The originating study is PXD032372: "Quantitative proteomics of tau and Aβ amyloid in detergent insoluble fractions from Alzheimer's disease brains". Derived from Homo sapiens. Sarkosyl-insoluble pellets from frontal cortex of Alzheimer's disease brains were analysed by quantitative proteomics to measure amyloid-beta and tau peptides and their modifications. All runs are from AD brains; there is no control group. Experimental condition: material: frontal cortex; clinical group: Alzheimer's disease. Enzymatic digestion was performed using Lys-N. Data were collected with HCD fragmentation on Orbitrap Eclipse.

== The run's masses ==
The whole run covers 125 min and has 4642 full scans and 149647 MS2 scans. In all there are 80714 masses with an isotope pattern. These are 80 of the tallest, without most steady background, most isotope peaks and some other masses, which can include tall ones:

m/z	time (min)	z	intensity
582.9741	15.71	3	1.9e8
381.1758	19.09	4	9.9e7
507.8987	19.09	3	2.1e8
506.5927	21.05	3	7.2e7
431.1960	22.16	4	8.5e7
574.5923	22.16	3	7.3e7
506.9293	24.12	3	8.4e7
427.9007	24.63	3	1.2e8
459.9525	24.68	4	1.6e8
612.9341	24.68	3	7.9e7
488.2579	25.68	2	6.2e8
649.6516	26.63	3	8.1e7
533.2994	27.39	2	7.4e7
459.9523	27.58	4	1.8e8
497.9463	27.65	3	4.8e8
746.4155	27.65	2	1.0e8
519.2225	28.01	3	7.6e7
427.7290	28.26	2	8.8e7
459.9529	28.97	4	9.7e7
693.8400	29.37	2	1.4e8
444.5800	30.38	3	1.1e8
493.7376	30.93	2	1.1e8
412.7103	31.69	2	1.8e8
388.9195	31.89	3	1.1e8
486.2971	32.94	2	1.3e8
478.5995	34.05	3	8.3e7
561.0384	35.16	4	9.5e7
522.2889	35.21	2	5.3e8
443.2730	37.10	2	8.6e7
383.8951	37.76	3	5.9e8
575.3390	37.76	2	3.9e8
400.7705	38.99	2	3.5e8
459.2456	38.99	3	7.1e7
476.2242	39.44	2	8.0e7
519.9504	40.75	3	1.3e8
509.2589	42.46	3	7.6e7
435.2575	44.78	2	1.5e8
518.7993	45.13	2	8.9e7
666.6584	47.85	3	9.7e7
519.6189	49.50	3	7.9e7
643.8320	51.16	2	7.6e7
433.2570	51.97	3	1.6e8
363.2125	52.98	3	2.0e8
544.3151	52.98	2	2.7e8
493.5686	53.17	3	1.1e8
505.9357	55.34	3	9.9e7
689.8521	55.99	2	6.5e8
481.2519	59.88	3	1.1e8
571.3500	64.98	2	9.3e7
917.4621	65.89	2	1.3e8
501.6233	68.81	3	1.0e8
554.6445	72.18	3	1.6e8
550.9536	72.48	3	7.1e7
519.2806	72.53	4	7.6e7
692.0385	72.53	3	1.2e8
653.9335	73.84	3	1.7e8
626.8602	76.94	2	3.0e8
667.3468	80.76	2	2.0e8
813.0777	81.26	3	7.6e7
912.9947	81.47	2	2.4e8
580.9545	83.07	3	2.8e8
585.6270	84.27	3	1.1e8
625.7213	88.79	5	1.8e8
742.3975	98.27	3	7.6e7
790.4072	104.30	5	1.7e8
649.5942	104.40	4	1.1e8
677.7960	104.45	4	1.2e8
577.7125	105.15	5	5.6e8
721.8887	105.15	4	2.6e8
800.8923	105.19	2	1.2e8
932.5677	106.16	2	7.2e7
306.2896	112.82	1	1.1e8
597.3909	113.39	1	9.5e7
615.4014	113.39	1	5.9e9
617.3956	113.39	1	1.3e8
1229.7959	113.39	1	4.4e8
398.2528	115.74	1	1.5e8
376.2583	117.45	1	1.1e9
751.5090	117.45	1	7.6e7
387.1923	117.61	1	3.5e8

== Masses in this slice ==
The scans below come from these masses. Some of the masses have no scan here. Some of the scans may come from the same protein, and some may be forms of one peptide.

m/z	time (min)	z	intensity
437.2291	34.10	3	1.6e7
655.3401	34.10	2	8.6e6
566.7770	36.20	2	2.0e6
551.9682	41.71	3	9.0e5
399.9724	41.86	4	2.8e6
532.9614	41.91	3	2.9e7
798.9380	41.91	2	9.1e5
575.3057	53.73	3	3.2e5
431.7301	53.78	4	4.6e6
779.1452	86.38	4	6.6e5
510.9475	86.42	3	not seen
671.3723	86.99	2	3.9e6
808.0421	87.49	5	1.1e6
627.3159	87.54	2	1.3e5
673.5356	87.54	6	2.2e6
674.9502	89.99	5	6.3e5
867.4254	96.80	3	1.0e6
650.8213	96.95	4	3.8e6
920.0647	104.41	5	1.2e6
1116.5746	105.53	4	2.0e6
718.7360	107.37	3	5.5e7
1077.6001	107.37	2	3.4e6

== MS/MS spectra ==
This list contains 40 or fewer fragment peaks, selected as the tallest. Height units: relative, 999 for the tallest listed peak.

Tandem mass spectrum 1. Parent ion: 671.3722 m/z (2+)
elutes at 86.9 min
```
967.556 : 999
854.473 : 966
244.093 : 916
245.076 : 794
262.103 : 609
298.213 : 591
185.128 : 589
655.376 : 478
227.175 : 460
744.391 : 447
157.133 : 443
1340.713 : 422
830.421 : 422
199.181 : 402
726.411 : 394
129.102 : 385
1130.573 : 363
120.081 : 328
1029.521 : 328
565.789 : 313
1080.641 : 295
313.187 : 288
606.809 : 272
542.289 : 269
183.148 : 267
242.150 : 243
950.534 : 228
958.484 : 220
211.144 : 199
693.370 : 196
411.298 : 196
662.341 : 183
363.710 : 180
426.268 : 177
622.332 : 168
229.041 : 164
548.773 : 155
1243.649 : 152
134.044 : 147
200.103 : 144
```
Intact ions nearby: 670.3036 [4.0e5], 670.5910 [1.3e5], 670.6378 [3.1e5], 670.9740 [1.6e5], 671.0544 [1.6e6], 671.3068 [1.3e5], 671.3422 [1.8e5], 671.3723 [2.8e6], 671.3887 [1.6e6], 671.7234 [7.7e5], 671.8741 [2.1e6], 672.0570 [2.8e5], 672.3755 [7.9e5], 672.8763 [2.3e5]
Proposed sequence: KDNALLAQLIQD (prob. 0.99)
Source protein: Syntaxin-binding protein 1 (STXBP1, P61764)
Peak annotations:
y1 +D: 134.044
y2 +Q: 262.103
b5: 542.289
b6 +L: 655.376
b7 +A: 726.411
b7^2+: 363.710
b8 +Q: 854.473
b9 +L: 967.556
b10 +I: 1080.641
y2-H2O: 244.093
y2-NH3: 245.076
b9-NH3: 950.534
int. AL-CO: 157.133
int. AL: 185.128
int. LL-CO: 199.181
int. AQ: 200.103
int. LL: 227.175
int. QL: 242.150
int. ALL: 298.213
int. LAQ: 313.187
int. LLAQ: 426.268

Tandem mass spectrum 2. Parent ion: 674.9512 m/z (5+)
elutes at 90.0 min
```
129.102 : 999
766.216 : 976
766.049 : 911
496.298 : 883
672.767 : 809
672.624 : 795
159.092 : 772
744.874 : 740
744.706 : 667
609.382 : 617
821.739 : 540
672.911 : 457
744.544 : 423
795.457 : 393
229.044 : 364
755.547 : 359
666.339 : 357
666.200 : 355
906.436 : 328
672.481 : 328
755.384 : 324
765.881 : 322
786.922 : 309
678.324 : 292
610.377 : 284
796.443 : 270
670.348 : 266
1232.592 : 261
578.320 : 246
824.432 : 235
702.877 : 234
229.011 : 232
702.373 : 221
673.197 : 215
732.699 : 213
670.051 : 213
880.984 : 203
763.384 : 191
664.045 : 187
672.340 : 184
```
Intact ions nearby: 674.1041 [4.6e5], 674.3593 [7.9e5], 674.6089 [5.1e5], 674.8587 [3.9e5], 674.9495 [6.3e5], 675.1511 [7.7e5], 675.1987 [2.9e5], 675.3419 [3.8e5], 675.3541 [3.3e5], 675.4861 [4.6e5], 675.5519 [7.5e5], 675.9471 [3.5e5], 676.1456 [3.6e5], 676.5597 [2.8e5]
Proposed sequence: KYETSGIGEARVKEVLLDEDDDLWIALRH (prob. 0.60)
Source protein: Syntaxin-binding protein 1 (STXBP1, P61764), if the peptide is right
Peak annotations:
y4: 496.298
y5 +I: 609.382
y6 +W: 795.457
b15^2+: 824.432
b16^2+ +L: 880.984
b22^3+: 821.739
Imm-W: 159.092

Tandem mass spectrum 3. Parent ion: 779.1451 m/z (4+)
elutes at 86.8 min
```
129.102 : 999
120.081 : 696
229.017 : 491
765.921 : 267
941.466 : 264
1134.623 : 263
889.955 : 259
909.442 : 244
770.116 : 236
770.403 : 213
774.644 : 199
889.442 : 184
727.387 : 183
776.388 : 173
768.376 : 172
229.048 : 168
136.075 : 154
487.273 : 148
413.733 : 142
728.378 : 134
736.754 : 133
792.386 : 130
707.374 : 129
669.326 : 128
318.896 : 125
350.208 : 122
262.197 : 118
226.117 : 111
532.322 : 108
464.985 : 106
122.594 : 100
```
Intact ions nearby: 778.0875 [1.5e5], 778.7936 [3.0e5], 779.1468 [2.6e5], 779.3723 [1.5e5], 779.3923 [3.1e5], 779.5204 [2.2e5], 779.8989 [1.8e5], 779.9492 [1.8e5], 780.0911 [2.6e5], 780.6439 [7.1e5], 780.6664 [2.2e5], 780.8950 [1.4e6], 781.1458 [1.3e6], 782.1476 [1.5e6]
Proposed sequence: KYRAAHVFFTDSC[+57.0215]PDALFNELVKSRAA (prob. 0.90)
Source protein: Syntaxin-binding protein 1 (STXBP1, P61764)
Peak annotations:
y5: 532.322
y10: 1134.623
y14^2+: 765.921
y16^2+ +SC[+57.0215]: 889.442
y25^3+: 941.466
b6: 727.387
b7^2+ +V: 413.733
b8^2+ +F: 487.273
b13^2+: 792.386
prec-H2O^4+: 774.644
Imm-F: 120.081
Imm-Y: 136.075

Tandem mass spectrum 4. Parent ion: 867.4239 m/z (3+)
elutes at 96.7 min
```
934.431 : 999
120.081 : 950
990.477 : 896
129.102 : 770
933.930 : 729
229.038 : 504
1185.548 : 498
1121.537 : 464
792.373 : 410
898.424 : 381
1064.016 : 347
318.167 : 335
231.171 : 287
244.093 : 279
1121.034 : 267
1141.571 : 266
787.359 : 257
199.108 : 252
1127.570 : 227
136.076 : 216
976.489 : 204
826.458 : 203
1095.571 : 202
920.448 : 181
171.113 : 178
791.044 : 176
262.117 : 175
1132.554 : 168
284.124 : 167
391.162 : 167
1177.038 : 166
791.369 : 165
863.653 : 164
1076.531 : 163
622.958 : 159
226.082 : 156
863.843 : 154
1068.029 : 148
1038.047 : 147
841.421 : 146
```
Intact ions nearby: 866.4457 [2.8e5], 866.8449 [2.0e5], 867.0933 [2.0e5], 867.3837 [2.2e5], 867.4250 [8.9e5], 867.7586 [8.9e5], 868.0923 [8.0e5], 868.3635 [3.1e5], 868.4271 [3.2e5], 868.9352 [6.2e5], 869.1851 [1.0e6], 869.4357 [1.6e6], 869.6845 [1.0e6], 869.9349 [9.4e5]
Proposed sequence: KYRAAHVFFTDSC[+57.0215]PDALFNELV (prob. 0.90)
Source protein: Syntaxin-binding protein 1 (STXBP1, P61764)
Peak annotations:
y2 +LV: 231.171
b7: 826.458
b13^2+: 792.373
b15^2+ +PD: 898.424
b16^2+ +A: 933.930
b17^2+ +L: 990.477
b18^2+ +F: 1064.016
b19^2+ +N: 1121.034
b20^2+ +E: 1185.548
b20-NH3^2+: 1177.038
int. NE-H2O: 226.082
int. NE: 244.093
int. FN: 262.117
int. PDA: 284.124
int. FNE: 391.162
Imm-F: 120.081
Imm-Y: 136.076
b16^2+ iso1: 934.431
b19^2+ iso1: 1121.537

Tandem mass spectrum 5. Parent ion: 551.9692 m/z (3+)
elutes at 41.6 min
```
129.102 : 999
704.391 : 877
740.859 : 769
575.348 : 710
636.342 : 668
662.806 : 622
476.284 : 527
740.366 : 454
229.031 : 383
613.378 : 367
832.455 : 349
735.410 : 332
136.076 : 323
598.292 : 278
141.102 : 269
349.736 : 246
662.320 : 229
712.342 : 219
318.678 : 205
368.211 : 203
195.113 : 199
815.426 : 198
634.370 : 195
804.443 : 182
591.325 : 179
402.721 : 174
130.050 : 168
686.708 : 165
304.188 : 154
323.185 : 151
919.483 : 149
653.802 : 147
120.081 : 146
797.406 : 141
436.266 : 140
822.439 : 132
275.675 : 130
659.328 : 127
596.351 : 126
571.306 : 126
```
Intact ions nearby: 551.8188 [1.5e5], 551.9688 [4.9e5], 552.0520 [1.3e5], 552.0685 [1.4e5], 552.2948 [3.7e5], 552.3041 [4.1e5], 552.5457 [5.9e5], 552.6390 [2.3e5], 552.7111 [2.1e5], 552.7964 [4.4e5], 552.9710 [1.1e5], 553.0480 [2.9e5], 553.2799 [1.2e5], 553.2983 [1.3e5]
Proposed sequence: KH[+57.0215]IAEVSQEVTRSL (prob. 0.65); else [+57.0215]-KHIAEVSQEVTRSL (prob. 0.10)
The peaks do not settle the modification site.
Source protein: Syntaxin-binding protein 1 (STXBP1, P61764), if the peptide is right
Peak annotations, assuming the first:
y4: 476.284
y5 +V: 575.348
y6 +E: 704.391
y7 +Q: 832.455
y8 +S: 919.483
b2 +KH[+57.0215]: 323.185
b3 +I: 436.266
b5 +AE: 636.342
b5^2+: 318.678
b6 +V: 735.410
b6^2+: 368.211
b7 +S: 822.439
y7-NH3: 815.426
b7-H2O: 804.443
b7-H2O^2+: 402.721

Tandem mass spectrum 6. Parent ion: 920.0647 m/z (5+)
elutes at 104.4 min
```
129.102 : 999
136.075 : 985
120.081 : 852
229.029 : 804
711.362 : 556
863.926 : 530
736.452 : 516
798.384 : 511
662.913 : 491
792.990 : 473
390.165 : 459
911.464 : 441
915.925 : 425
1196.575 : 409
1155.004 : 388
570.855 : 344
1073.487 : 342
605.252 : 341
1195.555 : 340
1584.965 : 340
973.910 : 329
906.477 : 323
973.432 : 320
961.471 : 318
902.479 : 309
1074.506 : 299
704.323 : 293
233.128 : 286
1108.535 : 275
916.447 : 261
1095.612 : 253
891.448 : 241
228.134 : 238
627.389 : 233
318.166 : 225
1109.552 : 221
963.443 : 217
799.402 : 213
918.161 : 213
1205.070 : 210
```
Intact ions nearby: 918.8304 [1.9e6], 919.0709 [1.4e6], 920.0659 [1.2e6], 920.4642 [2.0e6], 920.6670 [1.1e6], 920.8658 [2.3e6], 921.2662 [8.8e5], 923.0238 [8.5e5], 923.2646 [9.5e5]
Proposed sequence: KVIKTLTEINIAFLPYESQVYSLDSADSFQSFYSPHKAQM (prob. 0.90)
Source protein: Syntaxin-binding protein 1 (STXBP1, P61764)
Peak annotations:
y6: 711.362
y7 +S: 798.384
y8 +Y: 961.471
y9 +F: 1108.535
y10 +S: 1195.555
y16^2+: 915.925
y17^2+ +D: 973.432
y19^2+ +SL: 1073.487
y20^2+ +Y: 1155.004
b10^2+: 570.855
b11^2+ +I: 627.389
b12^2+ +A: 662.913
b13^2+ +F: 736.452
b14 +L: 1584.965
b14^2+: 792.990
prec-H2O^5+: 916.447
int. IN: 228.134
int. PYE: 390.165
int. PYESQV: 704.323
Imm-F: 120.081
Imm-Y: 136.075

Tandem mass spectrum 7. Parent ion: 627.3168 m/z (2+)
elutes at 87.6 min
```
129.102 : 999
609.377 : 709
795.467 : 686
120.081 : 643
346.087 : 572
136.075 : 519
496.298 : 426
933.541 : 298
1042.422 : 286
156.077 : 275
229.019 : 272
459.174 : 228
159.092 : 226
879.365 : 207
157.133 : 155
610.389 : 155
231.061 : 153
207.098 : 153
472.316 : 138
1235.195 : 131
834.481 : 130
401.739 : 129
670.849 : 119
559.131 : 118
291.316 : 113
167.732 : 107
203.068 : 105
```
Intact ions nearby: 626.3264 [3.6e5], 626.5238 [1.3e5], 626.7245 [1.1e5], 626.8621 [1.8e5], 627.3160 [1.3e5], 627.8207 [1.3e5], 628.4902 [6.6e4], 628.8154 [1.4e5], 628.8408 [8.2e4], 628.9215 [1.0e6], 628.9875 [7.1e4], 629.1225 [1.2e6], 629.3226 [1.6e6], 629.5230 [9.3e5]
Proposed sequence: DDDLWIALRH (prob. 0.99)
Source protein: Syntaxin-binding protein 1 (STXBP1, P61764)
Peak annotations:
y1 +H: 156.077
y4 +ALR: 496.298
y5 +I: 609.377
y6 +W: 795.467
b2 +DD: 231.061
b3 +D: 346.087
b4 +L: 459.174
a2: 203.068
Imm-W: 159.092

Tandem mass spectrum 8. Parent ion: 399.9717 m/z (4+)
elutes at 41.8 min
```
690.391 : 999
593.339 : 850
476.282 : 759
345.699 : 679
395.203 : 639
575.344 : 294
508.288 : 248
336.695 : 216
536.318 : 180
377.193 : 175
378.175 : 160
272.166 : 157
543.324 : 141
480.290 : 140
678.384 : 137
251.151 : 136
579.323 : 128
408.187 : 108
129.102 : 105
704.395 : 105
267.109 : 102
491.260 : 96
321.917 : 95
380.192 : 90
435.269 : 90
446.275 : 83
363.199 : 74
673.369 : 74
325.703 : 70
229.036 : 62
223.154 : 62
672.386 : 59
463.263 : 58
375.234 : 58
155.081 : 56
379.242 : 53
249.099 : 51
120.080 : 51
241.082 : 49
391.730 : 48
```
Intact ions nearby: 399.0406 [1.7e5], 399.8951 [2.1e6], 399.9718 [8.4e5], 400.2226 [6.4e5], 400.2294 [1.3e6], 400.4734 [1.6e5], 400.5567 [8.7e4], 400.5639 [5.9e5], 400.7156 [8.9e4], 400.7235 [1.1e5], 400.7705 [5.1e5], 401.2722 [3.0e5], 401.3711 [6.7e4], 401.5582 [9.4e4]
Proposed sequence: KHIAEVSQEVTRSL (prob. 0.99)
Source protein: Syntaxin-binding protein 1 (STXBP1, P61764)
Peak annotations:
y3 +RSL: 375.234
y4 +T: 476.282
y5 +V: 575.344
y6 +E: 704.395
b3 +KHI: 379.242
b5 +AE: 579.323
b6 +V: 678.384

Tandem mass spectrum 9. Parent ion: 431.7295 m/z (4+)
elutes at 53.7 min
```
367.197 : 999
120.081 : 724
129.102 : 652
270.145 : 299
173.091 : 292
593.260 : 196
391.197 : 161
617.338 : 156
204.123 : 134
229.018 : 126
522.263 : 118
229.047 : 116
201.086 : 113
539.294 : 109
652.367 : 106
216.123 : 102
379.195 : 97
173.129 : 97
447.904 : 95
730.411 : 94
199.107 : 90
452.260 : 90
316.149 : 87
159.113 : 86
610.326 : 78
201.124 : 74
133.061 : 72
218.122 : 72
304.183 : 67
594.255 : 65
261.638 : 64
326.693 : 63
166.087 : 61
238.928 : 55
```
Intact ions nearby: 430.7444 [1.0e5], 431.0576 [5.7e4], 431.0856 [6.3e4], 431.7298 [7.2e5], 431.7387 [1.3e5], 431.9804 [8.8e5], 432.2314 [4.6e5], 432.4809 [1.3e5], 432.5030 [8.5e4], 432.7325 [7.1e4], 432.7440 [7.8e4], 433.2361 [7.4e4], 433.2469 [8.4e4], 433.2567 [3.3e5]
Proposed sequence: KSVHSLISDFKDPPT[-18.0106]A (prob. 0.85)
Source protein: Syntaxin-binding protein 1 (STXBP1, P61764)
Peak annotations:
y2 +T[-18.0106]A: 173.091
y3 +P: 270.145
y4 +P: 367.197
y6 +KD: 610.326
y7^2+ +F: 379.195
b4: 452.260
b5 +S: 539.294
b6^2+ +L: 326.693
b2-NH3: 199.107
b4-NH3^2+: 218.122
b5-NH3: 522.263
b5-NH3^2+: 261.638
int. SL-CO: 173.129
int. SL: 201.124
int. ISD: 316.149
int. DFK: 391.197
Imm-F: 120.081

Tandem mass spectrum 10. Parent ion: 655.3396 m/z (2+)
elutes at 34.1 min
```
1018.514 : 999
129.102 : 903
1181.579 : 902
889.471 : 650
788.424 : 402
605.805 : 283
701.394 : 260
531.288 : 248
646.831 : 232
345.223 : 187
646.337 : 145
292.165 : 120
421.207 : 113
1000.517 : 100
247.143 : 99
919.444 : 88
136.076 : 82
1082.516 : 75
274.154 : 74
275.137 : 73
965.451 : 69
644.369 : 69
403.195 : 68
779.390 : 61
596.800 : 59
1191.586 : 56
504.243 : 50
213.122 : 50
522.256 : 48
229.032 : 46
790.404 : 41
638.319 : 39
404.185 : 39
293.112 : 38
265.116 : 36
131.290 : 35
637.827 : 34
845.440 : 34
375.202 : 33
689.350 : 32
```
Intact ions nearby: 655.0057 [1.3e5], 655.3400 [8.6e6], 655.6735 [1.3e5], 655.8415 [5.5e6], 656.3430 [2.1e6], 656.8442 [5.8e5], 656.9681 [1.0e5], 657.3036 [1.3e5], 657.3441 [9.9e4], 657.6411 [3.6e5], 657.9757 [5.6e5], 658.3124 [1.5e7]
Proposed sequence: KYETSGIGEARV (prob. 0.99)
Source protein: Syntaxin-binding protein 1 (STXBP1, P61764)
Peak annotations:
y3 +ARV: 345.223
y5 +GE: 531.288
y6 +I: 644.369
y7 +G: 701.394
y8 +S: 788.424
y9 +T: 889.471
y10 +E: 1018.514
y11 +Y: 1181.579
b2 +KY: 292.165
b3 +E: 421.207
b4 +T: 522.256
b7 +SGI: 779.390
b9 +GE: 965.451
b11^2+ +AR: 596.800
b2-H2O: 274.154
b2-NH3: 275.137
b3-H2O: 403.195
b3-NH3: 404.185
b4-H2O: 504.243
prec-H2O^2+: 646.337
prec-NH3^2+: 646.831
int. YE-CO: 265.116
int. YE: 293.112
Imm-Y: 136.076

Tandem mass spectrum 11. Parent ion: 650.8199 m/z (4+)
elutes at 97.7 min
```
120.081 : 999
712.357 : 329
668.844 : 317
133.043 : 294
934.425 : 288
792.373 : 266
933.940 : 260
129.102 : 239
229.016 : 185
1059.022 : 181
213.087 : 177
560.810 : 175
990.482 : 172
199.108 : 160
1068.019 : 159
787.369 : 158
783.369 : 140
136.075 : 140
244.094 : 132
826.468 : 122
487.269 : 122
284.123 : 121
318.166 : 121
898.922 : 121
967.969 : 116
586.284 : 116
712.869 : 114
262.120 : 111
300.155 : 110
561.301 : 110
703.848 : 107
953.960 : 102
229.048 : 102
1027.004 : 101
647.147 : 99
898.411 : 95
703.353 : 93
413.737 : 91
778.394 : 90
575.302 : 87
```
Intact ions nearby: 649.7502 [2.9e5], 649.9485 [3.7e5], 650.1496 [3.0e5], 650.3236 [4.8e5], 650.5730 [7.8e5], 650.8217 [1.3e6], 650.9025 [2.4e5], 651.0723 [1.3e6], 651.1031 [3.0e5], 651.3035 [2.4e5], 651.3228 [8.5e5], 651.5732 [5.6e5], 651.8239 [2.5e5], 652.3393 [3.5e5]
Same neutral mass as scan 4, in a different charge state. Recurring here: scan 4's b7, b13^2+, b15^2+, b16^2+ and b17^2+.
Proposed sequence: KYRAAHVFFTDSC[+57.0215]PDALFNELV (prob. 0.90)
Source protein: Syntaxin-binding protein 1 (STXBP1, P61764)
Peak annotations:
b7: 826.468
b7^2+: 413.737
b8^2+ +F: 487.269
b9^2+ +F: 560.810
b11^2+ +TD: 668.844
b12^2+ +S: 712.357
b13^2+ +C[+57.0215]: 792.373
b15^2+ +PD: 898.411
b16^2+ +A: 933.940
b17^2+ +L: 990.482
b12-H2O^2+: 703.353
b12-NH3^2+: 703.848
b13-H2O^2+: 783.369
int. PD: 213.087
int. NE: 244.094
int. FN: 262.120
int. PDA: 284.123
int. DAL: 300.155
Imm-F: 120.081
Imm-C(cam): 133.043
Imm-Y: 136.075

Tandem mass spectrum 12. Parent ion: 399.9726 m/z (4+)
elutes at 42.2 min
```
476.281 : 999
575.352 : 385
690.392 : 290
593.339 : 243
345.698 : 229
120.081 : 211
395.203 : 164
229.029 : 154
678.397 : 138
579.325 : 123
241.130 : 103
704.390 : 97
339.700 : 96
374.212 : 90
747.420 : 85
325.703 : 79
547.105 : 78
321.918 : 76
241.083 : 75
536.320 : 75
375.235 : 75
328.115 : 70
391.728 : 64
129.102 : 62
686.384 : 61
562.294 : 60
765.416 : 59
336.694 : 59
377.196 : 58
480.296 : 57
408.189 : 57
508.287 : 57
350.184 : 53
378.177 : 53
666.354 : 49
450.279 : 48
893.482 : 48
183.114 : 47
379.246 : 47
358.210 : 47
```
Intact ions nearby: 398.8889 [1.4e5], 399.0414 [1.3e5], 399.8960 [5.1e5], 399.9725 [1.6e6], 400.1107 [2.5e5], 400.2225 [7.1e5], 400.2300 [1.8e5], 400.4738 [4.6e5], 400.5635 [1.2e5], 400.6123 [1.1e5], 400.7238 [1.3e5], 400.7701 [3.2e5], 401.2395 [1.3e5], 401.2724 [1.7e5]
Same precursor as scan 8 and at about the same time. The peaks in common include that scan's b3, b5, b6, y3, y4, y5 and y6.
Proposed sequence: KHIAEVSQEVTRSL (prob. 0.99)
Source protein: Syntaxin-binding protein 1 (STXBP1, P61764)
Peak annotations:
y3 +RSL: 375.235
y4 +T: 476.281
y5 +V: 575.352
y6 +E: 704.390
y12^2+: 666.354
b3 +KHI: 379.246
b4 +A: 450.279
b5 +E: 579.325
b6 +V: 678.397
b6^2+: 339.700
b7 +S: 765.416
b8 +Q: 893.482
y3-NH3: 358.210
y6-H2O: 686.384
b5-NH3: 562.294
b7-H2O: 747.420
b7-H2O^2+: 374.212

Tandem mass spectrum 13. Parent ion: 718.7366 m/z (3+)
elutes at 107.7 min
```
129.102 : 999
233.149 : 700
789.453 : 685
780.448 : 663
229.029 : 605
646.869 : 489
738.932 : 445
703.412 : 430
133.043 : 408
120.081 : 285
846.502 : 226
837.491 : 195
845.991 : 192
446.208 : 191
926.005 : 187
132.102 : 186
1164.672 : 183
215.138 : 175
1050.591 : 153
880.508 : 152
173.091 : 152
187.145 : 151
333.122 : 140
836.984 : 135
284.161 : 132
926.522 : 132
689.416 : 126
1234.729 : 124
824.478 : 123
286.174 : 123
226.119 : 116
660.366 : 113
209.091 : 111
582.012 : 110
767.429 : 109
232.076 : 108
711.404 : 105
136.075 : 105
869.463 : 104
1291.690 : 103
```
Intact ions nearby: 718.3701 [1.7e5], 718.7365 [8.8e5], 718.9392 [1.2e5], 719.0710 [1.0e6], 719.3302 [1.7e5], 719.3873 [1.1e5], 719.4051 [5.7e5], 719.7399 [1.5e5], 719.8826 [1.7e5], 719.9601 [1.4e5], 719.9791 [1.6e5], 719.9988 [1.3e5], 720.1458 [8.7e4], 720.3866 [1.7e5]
Proposed sequence: KNPILERLAEQIATLC[+57.0215]ATL (prob. 0.99)
Source protein: Syntaxin-binding protein 1 (STXBP1, P61764)
Peak annotations:
y1 +L: 132.102
y2 +T: 233.149
b10: 1164.672
b11^2+ +Q: 646.869
b12^2+ +I: 703.412
b13^2+ +A: 738.932
b14^2+ +T: 789.453
b15^2+ +L: 845.991
b16^2+ +C[+57.0215]: 926.005
y2-H2O: 215.138
y3-H2O: 286.174
y4-H2O: 446.208
b2-NH3: 226.119
b14-H2O^2+: 780.448
b15-H2O^2+: 836.984
int. AT: 173.091
int. C[+57.0215]A: 232.076
int. C[+57.0215]AT: 333.122
Imm-C(cam): 133.043
b15-H2O^2+ iso1: 837.491

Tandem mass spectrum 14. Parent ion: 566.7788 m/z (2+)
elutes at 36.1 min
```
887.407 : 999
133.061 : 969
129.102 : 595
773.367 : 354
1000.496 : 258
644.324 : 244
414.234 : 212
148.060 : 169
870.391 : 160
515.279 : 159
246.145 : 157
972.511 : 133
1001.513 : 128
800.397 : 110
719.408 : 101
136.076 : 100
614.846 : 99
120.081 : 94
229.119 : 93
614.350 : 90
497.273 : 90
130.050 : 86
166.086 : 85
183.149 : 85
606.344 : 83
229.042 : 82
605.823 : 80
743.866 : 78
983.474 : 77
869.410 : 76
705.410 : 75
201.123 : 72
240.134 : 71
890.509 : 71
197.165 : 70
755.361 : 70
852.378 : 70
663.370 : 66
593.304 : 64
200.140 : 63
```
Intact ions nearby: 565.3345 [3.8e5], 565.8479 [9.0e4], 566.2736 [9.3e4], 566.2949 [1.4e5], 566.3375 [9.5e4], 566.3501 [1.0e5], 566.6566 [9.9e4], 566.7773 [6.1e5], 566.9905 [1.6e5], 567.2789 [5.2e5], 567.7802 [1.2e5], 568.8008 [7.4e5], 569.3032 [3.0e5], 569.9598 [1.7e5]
Proposed sequence: KN[+0.9840]GITEENLN (prob. 0.95)
Source protein: Syntaxin-binding protein 1 (STXBP1, P61764)
Peak annotations:
y1 +N: 133.061
y2 +L: 246.145
b4: 414.234
b5 +T: 515.279
b6 +E: 644.324
b7 +E: 773.367
b8 +N: 887.407
b9 +L: 1000.496
y2-NH3: 229.119
b5-H2O: 497.273
b7-H2O: 755.361
b8-NH3: 870.391
b9-NH3: 983.474

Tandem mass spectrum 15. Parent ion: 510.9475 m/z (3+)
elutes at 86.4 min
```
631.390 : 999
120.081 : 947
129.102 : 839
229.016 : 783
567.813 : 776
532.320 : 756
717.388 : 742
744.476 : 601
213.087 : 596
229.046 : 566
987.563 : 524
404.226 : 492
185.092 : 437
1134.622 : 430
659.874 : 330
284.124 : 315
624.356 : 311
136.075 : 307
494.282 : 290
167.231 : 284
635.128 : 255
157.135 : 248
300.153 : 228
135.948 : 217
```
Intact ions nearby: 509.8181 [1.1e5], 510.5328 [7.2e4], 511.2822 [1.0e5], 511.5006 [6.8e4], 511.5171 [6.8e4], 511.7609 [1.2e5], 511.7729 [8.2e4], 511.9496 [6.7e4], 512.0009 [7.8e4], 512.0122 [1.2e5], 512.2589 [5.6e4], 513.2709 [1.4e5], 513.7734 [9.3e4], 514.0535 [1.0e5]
Proposed sequence: PDALFNELVKSRAA (prob. 0.99)
Source protein: Syntaxin-binding protein 1 (STXBP1, P61764)
Peak annotations:
y4: 404.226
y5 +K: 532.320
y6 +V: 631.390
y7 +L: 744.476
y9 +NE: 987.563
y9^2+: 494.282
y10 +F: 1134.622
y10^2+: 567.813
y11^2+ +L: 624.356
y12^2+ +A: 659.874
y13^2+ +D: 717.388
b2 +PD: 213.087
b3 +A: 284.124
a2: 185.092
int. DAL: 300.153
Imm-F: 120.081

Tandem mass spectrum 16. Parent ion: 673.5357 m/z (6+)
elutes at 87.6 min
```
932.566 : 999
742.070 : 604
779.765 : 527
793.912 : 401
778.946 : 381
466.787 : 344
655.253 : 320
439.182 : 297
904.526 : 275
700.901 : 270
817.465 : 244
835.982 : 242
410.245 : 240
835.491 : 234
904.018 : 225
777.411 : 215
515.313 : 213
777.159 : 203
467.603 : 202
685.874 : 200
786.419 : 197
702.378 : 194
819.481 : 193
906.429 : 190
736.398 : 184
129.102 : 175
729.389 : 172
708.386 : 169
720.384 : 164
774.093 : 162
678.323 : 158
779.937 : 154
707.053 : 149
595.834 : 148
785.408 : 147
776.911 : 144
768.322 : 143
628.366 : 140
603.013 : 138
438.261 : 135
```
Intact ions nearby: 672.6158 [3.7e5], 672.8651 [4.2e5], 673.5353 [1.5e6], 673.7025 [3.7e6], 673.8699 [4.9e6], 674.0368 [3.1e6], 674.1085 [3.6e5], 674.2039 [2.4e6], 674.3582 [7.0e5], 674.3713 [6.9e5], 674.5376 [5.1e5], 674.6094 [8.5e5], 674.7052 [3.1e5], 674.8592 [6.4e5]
Proposed sequence: KLIQHAQIPPEDSEIITNMAHLGVPIVTDSTLRRRS (prob. 0.90)
Source protein: Syntaxin-binding protein 1 (STXBP1, P61764)
Peak annotations:
y7^2+: 438.261
y10^2+ +VTD: 595.834
y12^2+ +PI: 700.901
y12^3+: 467.603
y14^2+ +GV: 778.946
y15^2+ +L: 835.491
y16^2+ +H: 904.018
y16^3+: 603.013
y19^3+ +NMA: 708.386
y20^3+ +T: 742.070
y21^3+ +I: 779.765
y22^3+ +I: 817.465
b7: 819.481
b7^2+: 410.245
b8 +I: 932.566
b8^2+: 466.787
b9^2+ +P: 515.313
b11^2+ +PE: 628.366
b12^2+ +D: 685.874
b13^2+ +S: 729.389
b14^2+ +E: 793.912
int. PPED: 439.182
int. PPEDSE: 655.253
y16^2+ iso1: 904.526

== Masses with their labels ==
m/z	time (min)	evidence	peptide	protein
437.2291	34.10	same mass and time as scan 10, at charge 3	KYETSGIGEARV	STXBP1
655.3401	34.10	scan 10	KYETSGIGEARV	STXBP1
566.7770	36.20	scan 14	KN[+0.9840]GITEENLN	STXBP1
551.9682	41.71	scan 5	KH[+57.0215]IAEVSQEVTRSL (uncertain)	STXBP1, if the peptide is right
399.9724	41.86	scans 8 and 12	KHIAEVSQEVTRSL	STXBP1
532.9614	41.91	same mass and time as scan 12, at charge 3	KHIAEVSQEVTRSL	STXBP1
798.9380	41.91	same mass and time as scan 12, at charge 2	KHIAEVSQEVTRSL	STXBP1
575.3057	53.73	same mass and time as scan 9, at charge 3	KSVHSLISDFKDPPT[-18.0106]A	STXBP1
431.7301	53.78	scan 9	KSVHSLISDFKDPPT[-18.0106]A	STXBP1
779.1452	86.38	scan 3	KYRAAHVFFTDSC[+57.0215]PDALFNELVKSRAA	STXBP1
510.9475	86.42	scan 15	PDALFNELVKSRAA	STXBP1
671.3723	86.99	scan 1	KDNALLAQLIQD	STXBP1
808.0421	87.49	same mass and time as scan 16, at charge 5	KLIQHAQIPPEDSEIITNMAHLGVPIVTDSTLRRRS	STXBP1
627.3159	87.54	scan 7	DDDLWIALRH	STXBP1
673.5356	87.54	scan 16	KLIQHAQIPPEDSEIITNMAHLGVPIVTDSTLRRRS	STXBP1
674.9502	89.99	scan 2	KYETSGIGEARVKEVLLDEDDDLWIALRH (uncertain)	STXBP1, if the peptide is right
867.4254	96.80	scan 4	KYRAAHVFFTDSC[+57.0215]PDALFNELV	STXBP1
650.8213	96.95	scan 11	KYRAAHVFFTDSC[+57.0215]PDALFNELV	STXBP1
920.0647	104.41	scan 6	KVIKTLTEINIAFLPYESQVYSLDSADSFQSFYSPHKAQM	STXBP1
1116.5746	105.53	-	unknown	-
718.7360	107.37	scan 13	KNPILERLAEQIATLC[+57.0215]ATL	STXBP1
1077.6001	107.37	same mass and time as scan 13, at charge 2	KNPILERLAEQIATLC[+57.0215]ATL	STXBP1

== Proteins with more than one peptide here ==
- Scans 1, 3, 4, 6, 7, 8, 9, 10, 11, 12, 13, 14, 15 and 16: 12 peptides of Syntaxin-binding protein 1 (STXBP1, P61764). These scans cover residues 82-183, 196-207, 265-276, 284-307 and 415-460 of its 594 residues. Scans 2 and 5 may belong here too.